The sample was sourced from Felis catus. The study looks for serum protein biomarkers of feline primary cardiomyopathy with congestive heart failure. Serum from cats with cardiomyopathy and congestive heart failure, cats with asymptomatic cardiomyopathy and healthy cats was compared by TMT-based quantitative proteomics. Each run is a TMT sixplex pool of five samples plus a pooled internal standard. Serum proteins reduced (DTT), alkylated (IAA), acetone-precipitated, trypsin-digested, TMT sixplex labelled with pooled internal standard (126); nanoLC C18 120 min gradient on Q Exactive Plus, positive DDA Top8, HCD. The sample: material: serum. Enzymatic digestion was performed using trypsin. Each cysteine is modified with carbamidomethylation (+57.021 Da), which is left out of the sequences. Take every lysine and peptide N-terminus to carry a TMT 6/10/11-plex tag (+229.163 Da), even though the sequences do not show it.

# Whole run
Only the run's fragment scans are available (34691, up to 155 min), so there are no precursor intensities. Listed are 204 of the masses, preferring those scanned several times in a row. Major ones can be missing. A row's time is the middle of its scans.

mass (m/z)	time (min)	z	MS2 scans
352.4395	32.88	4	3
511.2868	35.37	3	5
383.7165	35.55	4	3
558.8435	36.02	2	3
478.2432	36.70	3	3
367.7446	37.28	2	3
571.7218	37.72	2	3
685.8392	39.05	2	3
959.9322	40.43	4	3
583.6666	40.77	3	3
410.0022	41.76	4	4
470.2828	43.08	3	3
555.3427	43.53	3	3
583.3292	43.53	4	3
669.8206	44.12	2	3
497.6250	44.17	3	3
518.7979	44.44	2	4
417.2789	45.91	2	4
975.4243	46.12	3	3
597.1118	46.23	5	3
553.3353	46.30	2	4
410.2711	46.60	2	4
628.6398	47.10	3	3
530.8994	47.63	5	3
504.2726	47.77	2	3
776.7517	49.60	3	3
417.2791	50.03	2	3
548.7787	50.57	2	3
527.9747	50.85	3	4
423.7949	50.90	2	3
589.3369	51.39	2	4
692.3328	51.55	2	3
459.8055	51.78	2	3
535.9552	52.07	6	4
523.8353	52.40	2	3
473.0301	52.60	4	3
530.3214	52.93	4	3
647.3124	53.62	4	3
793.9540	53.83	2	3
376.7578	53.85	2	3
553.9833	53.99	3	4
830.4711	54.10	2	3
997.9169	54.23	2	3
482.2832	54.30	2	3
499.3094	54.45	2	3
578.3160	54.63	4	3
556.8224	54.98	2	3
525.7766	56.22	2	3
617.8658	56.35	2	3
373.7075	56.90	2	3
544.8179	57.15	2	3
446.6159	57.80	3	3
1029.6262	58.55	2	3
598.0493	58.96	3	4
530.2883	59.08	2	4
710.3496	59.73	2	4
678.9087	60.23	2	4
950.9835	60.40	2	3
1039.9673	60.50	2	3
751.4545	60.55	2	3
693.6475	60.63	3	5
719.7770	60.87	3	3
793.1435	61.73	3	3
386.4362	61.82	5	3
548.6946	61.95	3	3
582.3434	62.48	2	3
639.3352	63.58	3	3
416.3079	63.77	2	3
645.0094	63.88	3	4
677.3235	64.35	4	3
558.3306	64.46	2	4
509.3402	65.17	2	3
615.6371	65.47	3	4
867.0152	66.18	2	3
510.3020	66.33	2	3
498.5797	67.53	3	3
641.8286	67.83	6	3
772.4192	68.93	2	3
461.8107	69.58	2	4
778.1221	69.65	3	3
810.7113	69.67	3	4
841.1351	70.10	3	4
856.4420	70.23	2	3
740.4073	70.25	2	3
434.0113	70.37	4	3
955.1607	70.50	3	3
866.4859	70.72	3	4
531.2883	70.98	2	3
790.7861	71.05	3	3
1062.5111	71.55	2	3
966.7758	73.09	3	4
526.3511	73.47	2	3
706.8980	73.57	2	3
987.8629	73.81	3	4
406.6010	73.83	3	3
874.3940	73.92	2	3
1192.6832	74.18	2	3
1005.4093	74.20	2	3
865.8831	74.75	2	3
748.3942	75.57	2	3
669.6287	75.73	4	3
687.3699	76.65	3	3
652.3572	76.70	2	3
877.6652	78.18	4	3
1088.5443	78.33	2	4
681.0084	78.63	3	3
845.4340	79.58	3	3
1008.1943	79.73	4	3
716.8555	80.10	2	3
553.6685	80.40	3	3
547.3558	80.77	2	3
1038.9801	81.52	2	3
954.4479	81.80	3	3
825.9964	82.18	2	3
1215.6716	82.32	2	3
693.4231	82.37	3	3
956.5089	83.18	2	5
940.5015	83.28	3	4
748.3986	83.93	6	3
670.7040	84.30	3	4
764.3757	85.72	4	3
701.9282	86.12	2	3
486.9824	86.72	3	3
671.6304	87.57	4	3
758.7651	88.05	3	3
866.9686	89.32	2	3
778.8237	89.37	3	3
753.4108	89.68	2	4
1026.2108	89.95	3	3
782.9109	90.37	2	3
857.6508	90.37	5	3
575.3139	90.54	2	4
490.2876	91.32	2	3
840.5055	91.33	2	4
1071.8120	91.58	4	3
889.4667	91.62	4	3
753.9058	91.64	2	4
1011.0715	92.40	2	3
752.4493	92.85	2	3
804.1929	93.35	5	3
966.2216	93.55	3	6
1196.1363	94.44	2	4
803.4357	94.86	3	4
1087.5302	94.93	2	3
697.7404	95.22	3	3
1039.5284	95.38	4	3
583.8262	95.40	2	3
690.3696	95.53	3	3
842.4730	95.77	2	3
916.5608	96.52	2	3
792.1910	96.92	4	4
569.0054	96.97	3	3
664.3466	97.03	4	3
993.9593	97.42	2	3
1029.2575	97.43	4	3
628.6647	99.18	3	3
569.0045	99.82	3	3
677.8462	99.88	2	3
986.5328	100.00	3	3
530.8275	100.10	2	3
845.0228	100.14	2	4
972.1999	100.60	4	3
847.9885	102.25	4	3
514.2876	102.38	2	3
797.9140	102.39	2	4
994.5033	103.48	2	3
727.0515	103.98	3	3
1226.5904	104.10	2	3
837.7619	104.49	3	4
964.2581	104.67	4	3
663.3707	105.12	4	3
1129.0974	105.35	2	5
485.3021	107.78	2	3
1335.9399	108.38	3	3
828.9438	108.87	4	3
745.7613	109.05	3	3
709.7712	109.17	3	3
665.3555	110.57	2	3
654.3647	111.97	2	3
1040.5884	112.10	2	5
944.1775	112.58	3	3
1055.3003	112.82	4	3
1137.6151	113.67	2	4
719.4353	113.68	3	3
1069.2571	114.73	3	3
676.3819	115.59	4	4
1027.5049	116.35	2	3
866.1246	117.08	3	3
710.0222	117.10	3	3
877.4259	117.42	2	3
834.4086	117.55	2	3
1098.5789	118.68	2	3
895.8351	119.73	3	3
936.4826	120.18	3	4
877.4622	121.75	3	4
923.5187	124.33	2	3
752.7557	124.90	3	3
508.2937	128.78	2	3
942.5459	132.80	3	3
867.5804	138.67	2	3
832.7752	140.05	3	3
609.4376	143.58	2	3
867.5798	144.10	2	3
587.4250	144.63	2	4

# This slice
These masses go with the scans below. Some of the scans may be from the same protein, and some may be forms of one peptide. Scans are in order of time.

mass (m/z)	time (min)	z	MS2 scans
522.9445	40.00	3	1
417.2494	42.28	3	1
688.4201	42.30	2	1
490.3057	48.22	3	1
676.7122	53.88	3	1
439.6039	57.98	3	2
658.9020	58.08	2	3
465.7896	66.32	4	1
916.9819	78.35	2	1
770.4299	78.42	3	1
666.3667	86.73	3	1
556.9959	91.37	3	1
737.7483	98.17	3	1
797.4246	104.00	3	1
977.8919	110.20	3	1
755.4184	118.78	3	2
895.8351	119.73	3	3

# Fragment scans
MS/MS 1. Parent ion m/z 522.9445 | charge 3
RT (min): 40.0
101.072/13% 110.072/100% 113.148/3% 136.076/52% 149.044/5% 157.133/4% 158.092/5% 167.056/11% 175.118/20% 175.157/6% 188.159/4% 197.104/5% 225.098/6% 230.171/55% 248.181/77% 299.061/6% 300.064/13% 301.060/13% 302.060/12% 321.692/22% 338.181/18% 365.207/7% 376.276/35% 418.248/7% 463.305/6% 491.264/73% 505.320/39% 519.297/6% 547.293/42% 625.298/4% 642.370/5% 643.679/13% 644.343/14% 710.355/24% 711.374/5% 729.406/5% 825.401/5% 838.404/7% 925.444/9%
Proposed sequence: STEYQSHEK, probability 99%
Source protein: Ig kappa chain (A0A291NGZ9)
Fragment matches:
101.072 → immonium Q
110.072 → immonium H
136.076 → immonium Y
197.104 → int SH-CO
225.098 → int SH
230.171 → whole tag
321.692 → y3++
365.207 → y4++
376.276 → y1
418.248 → b2
505.320 → y2
519.297 → a3
547.293 → b3
642.370 → y3
710.355 → b4
729.406 → y4
838.404 → b5
925.444 → b6

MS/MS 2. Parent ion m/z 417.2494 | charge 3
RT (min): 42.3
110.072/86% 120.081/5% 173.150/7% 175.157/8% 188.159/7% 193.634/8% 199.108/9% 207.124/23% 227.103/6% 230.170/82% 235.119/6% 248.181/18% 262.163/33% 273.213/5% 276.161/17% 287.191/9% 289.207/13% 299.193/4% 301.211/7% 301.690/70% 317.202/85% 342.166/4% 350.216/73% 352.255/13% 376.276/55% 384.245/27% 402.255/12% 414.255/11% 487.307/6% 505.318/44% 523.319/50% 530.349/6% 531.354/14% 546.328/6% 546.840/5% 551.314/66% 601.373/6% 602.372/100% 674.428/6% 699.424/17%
Proposed sequence: SPHPPEK, probability 99%
Source protein: Apolipoprotein M (APOM, A0ABI7ZGX9)
Fragment matches:
110.072 → immonium H
199.108 → int PE-CO
207.124 → int PH-CO
227.103 → int PE
230.170 → whole tag
235.119 → int PH
276.161 → b3++
289.207 → a1
301.690 → y3++
317.202 → b1
350.216 → y4++
376.276 → y1
414.255 → b2
487.307 → y2-H2O
505.318 → y2
523.319 → a3
551.314 → b3
602.372 → y3
699.424 → y4

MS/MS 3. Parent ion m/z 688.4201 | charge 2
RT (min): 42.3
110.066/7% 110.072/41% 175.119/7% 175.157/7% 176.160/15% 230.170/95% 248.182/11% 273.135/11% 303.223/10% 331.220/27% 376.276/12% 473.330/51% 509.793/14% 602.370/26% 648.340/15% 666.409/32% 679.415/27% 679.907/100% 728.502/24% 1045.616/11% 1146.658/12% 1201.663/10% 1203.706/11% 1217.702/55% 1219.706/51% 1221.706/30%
Proposed sequence: TTSEVRPK, probability 95%
Source protein: Multifunctional fusion protein (A0ABI7X6W9)
Fragment matches:
230.170 → whole tag
303.223 → a1
331.220 → b1
376.276 → y1
473.330 → y2
648.340 → b4
679.415 → parent-H2O++
679.907 → parent-NH3++
728.502 → y4
1045.616 → y7

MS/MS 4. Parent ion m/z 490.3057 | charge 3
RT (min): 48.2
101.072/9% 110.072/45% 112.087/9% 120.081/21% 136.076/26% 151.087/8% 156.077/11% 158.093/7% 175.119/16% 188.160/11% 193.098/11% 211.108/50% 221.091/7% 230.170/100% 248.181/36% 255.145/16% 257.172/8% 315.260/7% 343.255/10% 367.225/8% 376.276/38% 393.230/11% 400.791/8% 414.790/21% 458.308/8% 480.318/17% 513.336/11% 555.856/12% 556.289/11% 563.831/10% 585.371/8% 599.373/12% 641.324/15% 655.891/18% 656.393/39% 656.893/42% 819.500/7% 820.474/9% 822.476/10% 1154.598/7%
Proposed sequence: LQKPGQSPR, probability 99%
Source protein: Ig kappa chain (A0A291NGZ9)
Fragment matches:
101.072 → immonium Q
112.087 → immonium R-NH3
158.093 → y1-NH3
175.119 → y1
230.170 → whole tag
255.145 → y2-NH3
315.260 → a1
343.255 → b1
414.790 → b3++
555.856 → b6++
563.831 → y8++
599.373 → b7++

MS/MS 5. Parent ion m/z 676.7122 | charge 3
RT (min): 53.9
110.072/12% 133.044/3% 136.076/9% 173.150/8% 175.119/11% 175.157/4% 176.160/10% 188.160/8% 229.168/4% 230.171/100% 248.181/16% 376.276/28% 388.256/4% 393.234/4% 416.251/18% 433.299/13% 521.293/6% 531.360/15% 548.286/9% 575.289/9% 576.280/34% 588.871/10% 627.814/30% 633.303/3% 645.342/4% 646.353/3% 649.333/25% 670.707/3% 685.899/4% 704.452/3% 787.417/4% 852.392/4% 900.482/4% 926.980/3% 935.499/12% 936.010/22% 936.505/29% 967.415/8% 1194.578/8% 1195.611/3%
Proposed sequence: YQESDDKSQIK, probability 99%
Source protein: Vitellogenin domain-containing protein (APOB, A0ABI7X5H2)
Fragment matches:
136.076 → immonium Y
230.171 → whole tag
376.276 → y1
393.234 → b1
521.293 → b2
531.360 → y5++
588.871 → y6++
633.303 → b3-NH3
670.707 → parent-H2O+++
704.452 → y4
852.392 → b5
967.415 → b6

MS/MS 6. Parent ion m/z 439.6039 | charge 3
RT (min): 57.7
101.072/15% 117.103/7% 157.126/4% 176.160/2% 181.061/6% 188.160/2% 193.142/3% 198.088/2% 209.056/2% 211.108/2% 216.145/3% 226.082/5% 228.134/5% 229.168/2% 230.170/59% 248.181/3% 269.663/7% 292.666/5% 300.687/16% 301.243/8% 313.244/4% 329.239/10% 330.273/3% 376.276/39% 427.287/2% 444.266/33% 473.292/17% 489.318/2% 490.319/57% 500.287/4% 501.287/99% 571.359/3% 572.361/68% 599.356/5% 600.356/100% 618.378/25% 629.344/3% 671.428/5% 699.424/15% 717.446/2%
Proposed sequence: VDGVVQNK, probability 99%
Source protein: Ig kappa chain (A0A291NGZ9)
Fragment matches:
101.072 → immonium Q
228.134 → int VQ
230.170 → whole tag
301.243 → a1
329.239 → b1
376.276 → y1
444.266 → b2
473.292 → a3
490.319 → y2
501.287 → b3
572.361 → a4
600.356 → b4
618.378 → y3
671.428 → a5
699.424 → b5
717.446 → y4

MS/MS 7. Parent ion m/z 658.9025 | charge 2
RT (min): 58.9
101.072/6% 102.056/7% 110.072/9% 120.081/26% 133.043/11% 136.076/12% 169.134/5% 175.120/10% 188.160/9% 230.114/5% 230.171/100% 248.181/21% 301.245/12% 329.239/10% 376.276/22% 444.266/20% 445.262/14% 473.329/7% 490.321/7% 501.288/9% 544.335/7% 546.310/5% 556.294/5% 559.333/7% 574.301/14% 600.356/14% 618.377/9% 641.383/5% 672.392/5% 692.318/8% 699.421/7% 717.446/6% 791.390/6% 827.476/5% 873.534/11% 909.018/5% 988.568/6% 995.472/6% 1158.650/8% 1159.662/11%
Same neutral mass as scan 6, at another charge. The peaks in common include scan 6's b2, b3, b4, b5, y1, y2, y3 and y4.
Proposed sequence: VDGVVQNK, probability 99%
Source protein: Ig kappa chain (A0A291NGZ9)
Fragment matches:
101.072 → immonium Q
230.171 → whole tag
301.245 → a1
329.239 → b1
376.276 → y1
444.266 → b2
490.321 → y2
501.288 → b3
600.356 → b4
618.377 → y3
699.421 → b5
717.446 → y4
827.476 → b6
873.534 → y6
988.568 → y7

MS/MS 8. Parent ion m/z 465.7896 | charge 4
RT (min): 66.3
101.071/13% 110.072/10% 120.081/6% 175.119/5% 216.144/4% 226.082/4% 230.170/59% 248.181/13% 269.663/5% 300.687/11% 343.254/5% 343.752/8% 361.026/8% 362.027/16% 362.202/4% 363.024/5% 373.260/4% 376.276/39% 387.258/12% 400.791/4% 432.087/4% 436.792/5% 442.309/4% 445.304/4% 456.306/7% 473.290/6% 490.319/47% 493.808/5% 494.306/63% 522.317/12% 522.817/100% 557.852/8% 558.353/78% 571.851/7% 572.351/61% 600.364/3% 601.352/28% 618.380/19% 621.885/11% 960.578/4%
Relative to scan 7, the neutral mass is about 543.34 Da heavier. The peaks in common include scan 7's y1, y2 and y3.
Proposed sequence: WKVDGVVQNK, probability 99%
Source protein: Ig kappa chain (A0A291NGZ9)
Fragment matches:
101.071 → immonium Q
230.170 → whole tag
376.276 → y1
387.258 → b2++
436.792 → b3++
473.290 → y2-NH3
490.319 → y2
494.306 → b4++
522.817 → b5++
572.351 → b6++
600.364 → y3-H2O
601.352 → y3-NH3
618.380 → y3
621.885 → b7++

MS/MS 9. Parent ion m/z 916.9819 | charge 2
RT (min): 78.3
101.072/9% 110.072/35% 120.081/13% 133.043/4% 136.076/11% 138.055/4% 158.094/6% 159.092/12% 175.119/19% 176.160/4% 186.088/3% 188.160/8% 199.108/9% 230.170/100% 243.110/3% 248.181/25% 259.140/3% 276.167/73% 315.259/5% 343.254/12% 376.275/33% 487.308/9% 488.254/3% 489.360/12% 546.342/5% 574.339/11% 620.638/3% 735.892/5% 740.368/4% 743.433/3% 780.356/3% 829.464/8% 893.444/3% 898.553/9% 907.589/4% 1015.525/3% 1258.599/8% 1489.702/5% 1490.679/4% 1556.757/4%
Proposed sequence: IGSSPASWIQNADTR isolated at M+1, probability 99%
Source protein: Vitellogenin domain-containing protein (APOB, A0ABI7X5H2)
Fragment matches:
101.072 → immonium Q
158.094 → y1-NH3
159.092 → immonium W
175.119 → y1
230.170 → whole tag
259.140 → y2-NH3
276.167 → y2
315.259 → a1
343.254 → b1
487.308 → b3
546.342 → a4
574.339 → b4
829.464 → b7
1489.702 → y14

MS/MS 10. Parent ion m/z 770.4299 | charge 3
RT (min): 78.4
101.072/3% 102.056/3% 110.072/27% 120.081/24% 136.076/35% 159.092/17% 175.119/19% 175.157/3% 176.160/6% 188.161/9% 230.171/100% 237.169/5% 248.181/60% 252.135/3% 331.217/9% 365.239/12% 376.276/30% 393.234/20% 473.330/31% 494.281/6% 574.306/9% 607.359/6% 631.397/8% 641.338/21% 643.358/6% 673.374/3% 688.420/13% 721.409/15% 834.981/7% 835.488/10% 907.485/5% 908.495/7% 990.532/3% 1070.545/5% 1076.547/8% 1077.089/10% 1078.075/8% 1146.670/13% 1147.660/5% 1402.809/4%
Proposed sequence: TYLNWYLQKPGQSPR, probability 99%
Source protein: Ig kappa chain (A0A291NGZ9)
Fragment matches:
101.072 → immonium Q
136.076 → immonium Y
159.092 → immonium W
175.119 → y1
230.171 → whole tag
331.217 → b1
494.281 → b2
607.359 → b3
641.338 → y6
721.409 → b4
834.981 → b9++
835.488 → b9++ iso1
907.485 → b5
908.495 → y13++
1070.545 → b6
1402.809 → y10

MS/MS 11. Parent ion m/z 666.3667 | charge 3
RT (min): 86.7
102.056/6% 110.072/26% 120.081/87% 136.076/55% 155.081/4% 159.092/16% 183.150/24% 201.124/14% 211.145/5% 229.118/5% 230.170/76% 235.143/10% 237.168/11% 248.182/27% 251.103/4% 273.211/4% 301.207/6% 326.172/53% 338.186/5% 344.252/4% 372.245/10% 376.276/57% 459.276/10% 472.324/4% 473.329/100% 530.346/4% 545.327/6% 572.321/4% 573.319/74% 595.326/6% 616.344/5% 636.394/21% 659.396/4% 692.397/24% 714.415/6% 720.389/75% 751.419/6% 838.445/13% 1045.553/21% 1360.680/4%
Proposed sequence: AASNFPLDLSDYPK isolated at M+1, probability 99%
Source protein: Vitellogenin domain-containing protein (APOB, A0ABI7X5H2)
Fragment matches:
120.081 → immonium F
136.076 → immonium Y
183.150 → int PL-CO
201.124 → int LS
211.145 → int PL
229.118 → int LD
230.170 → whole tag
237.168 → y2++
273.211 → a1
301.207 → b1
326.172 → int PLD
344.252 → a2
372.245 → b2
376.276 → y1
459.276 → b3
473.329 → y2
545.327 → a4
573.319 → b4
636.394 → y3
692.397 → a5
720.389 → b5
751.419 → y4
838.445 → y5
1045.553 → b8

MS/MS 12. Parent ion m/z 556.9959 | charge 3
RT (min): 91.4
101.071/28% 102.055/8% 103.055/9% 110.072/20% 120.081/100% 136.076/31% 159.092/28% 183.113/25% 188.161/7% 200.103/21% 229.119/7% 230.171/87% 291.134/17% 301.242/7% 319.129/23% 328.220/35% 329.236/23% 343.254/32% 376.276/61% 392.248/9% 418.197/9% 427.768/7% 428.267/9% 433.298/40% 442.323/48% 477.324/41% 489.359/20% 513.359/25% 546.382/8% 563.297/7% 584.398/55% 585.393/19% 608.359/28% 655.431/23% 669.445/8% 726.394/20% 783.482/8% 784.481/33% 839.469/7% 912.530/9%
Proposed sequence: VINIDQFMTK isolated at M+2, probability 99%
Source protein: Vitellogenin domain-containing protein (APOB, A0ABI7X5H2)
Fragment matches:
101.071 → immonium Q
120.081 → immonium F
230.171 → whole tag
301.242 → a1
329.236 → b1
376.276 → y1
442.323 → b2
477.324 → y2
608.359 → y3
669.445 → b4
784.481 → b5
912.530 → b6

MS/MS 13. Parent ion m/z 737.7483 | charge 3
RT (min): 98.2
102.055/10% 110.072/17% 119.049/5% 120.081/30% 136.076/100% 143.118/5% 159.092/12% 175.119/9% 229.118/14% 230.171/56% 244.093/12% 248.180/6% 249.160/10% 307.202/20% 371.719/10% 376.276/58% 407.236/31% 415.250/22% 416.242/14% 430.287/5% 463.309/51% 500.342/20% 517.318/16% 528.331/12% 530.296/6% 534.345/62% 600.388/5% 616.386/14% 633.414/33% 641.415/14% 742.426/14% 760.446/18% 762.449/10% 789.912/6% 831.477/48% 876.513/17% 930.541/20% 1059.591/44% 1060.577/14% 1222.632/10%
Proposed sequence: SISVGSAVEYLNEVASK, probability 99%
Source protein: Vitellogenin domain-containing protein (APOB, A0ABI7X5H2)
Fragment matches:
102.055 → immonium E
136.076 → immonium Y
229.118 → int VE
230.171 → whole tag
244.093 → int NE
376.276 → y1
430.287 → b2
463.309 → y2
517.318 → b3
534.345 → y3
616.386 → b4
633.414 → y4
742.426 → b6-H2O
760.446 → b6
762.449 → y5
789.912 → y13-NH3++
831.477 → b7
930.541 → b8
1059.591 → b9

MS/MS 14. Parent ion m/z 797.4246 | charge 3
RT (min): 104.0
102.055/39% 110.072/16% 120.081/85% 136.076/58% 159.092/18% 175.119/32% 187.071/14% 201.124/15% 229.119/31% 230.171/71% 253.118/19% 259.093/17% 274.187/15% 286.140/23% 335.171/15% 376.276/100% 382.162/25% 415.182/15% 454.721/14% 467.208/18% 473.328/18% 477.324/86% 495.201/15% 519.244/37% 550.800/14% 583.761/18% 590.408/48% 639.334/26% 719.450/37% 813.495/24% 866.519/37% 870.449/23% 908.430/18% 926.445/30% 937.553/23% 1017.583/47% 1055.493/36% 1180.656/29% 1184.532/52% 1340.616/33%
Proposed sequence: FFDEGTEEVGLAFEITK, probability 99%
Source protein: Vitellogenin domain-containing protein (APOB, A0ABI7X5H2)
Fragment matches:
102.055 → immonium E
120.081 → immonium F
187.071 → int EG
201.124 → int EV-CO
229.119 → int EV
230.171 → whole tag
259.093 → int EE
286.140 → int EVG
376.276 → y1
415.182 → int EEVG
477.324 → y2
590.408 → y3
639.334 → b3
719.450 → y4
866.519 → y5
908.430 → b6-H2O
926.445 → b6
937.553 → y6
1055.493 → b7
1184.532 → b8
1340.616 → b10

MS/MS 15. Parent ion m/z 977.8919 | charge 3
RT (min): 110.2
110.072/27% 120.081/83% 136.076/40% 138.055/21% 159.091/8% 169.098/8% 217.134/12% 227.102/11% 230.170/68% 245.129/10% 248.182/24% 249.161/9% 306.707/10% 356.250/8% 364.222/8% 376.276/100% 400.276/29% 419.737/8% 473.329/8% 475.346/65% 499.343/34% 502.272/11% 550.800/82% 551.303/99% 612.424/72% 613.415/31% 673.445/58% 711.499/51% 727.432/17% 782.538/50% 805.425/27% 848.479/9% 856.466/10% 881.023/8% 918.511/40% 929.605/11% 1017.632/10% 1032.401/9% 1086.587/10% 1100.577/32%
Proposed sequence: IADFELPAITM(ox)PEQTIEIPSIK isolated at M+1, probability 35%
Source protein: Vitellogenin domain-containing protein (APOB, A0ABI7X5H2), if the peptide is right
Fragment matches:
120.081 → immonium F
230.170 → whole tag
376.276 → y1
673.445 → y4
805.425 → b5
918.511 → b6
1086.587 → b8

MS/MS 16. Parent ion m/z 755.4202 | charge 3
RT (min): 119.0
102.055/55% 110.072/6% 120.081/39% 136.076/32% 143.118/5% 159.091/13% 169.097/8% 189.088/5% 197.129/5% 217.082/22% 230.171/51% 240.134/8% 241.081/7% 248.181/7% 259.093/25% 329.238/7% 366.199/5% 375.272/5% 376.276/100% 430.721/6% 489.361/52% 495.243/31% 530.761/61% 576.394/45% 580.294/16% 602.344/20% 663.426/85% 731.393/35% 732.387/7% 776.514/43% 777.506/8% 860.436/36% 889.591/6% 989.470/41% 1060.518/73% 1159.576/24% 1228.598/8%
Proposed sequence: VSWEEEAVSELLSSLK, probability 99%
Source protein: Vitellogenin domain-containing protein (APOB, A0ABI7X5H2)
Fragment matches:
102.055 → immonium E
159.091 → immonium W
189.088 → int SE-CO
217.082 → int SE
230.171 → whole tag
241.081 → int EE-H2O
259.093 → int EE
329.238 → b1
376.276 → y1
489.361 → y2
576.394 → y3
602.344 → b3
663.426 → y4
731.393 → b4
776.514 → y5
860.436 → b5
889.591 → y6
989.470 → b6
1060.518 → b7
1159.576 → b8
1228.598 → b9-H2O

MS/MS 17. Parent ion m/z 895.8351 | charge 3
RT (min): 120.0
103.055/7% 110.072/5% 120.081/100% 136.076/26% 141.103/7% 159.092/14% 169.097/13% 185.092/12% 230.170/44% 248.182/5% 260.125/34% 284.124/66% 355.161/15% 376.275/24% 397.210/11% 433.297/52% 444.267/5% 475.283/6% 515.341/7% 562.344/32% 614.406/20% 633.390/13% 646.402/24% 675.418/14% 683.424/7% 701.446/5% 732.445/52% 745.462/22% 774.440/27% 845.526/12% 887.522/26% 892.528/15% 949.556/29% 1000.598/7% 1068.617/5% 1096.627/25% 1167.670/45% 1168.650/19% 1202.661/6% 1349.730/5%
Proposed sequence: TTLTVFGFAPADLFEIGLEGK isolated at M+1, probability 99%
Source protein: Vitellogenin domain-containing protein (APOB, A0ABI7X5H2)
Fragment matches:
120.081 → immonium F
141.103 → int AP-CO
169.097 → int AP
230.170 → whole tag
284.124 → int PAD
355.161 → int APAD
376.275 → y1
397.210 → int PADL
433.297 → y2
562.344 → y3
646.402 → b4
675.418 → y4
732.445 → y5
745.462 → b5
845.526 → y6
892.528 → b6
949.556 → b7
1096.627 → b8
1167.670 → b9
1168.650 → y20-H2O++
1349.730 → y10

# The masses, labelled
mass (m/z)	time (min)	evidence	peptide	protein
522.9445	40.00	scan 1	STEYQSHEK	Ig kappa chain (A0A291NGZ9)
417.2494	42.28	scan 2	SPHPPEK	APOM
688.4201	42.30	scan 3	TTSEVRPK	Multifunctional fusion protein (A0ABI7X6W9)
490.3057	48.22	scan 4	LQKPGQSPR	Ig kappa chain (A0A291NGZ9)
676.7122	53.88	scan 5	YQESDDKSQIK	APOB
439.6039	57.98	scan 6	VDGVVQNK	Ig kappa chain (A0A291NGZ9)
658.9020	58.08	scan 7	VDGVVQNK	Ig kappa chain (A0A291NGZ9)
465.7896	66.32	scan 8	WKVDGVVQNK	Ig kappa chain (A0A291NGZ9)
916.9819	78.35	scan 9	IGSSPASWIQNADTR isolated at M+1	APOB
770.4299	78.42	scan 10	TYLNWYLQKPGQSPR	Ig kappa chain (A0A291NGZ9)
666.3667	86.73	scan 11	AASNFPLDLSDYPK isolated at M+1	APOB
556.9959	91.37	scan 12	VINIDQFMTK isolated at M+2	APOB
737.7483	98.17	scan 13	SISVGSAVEYLNEVASK	APOB
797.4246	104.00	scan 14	FFDEGTEEVGLAFEITK	APOB
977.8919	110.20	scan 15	IADFELPAITM(ox)PEQTIEIPSIK isolated at M+1 (only a guess)	APOB, if the peptide is right
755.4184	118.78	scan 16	VSWEEEAVSELLSSLK	APOB
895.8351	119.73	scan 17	TTLTVFGFAPADLFEIGLEGK isolated at M+1	APOB

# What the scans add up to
- Scans 1, 4, 6, 7, 8 and 10: 5 peptides of Ig kappa chain (A0A291NGZ9). These scans cover residues 56-70, 173-182 and 208-216 of its 242 residues.
- Scans 5, 9, 11, 12, 13, 14, 16 and 17: 8 peptides of Vitellogenin domain-containing protein (APOB, A0ABI7X5H2). These scans cover residues 293-309, 670-690, 1184-1197, 2096-2105, 2236-2250, 3700-3716 and 3915-3941 of its 4441 residues. Scan 15 may belong here too.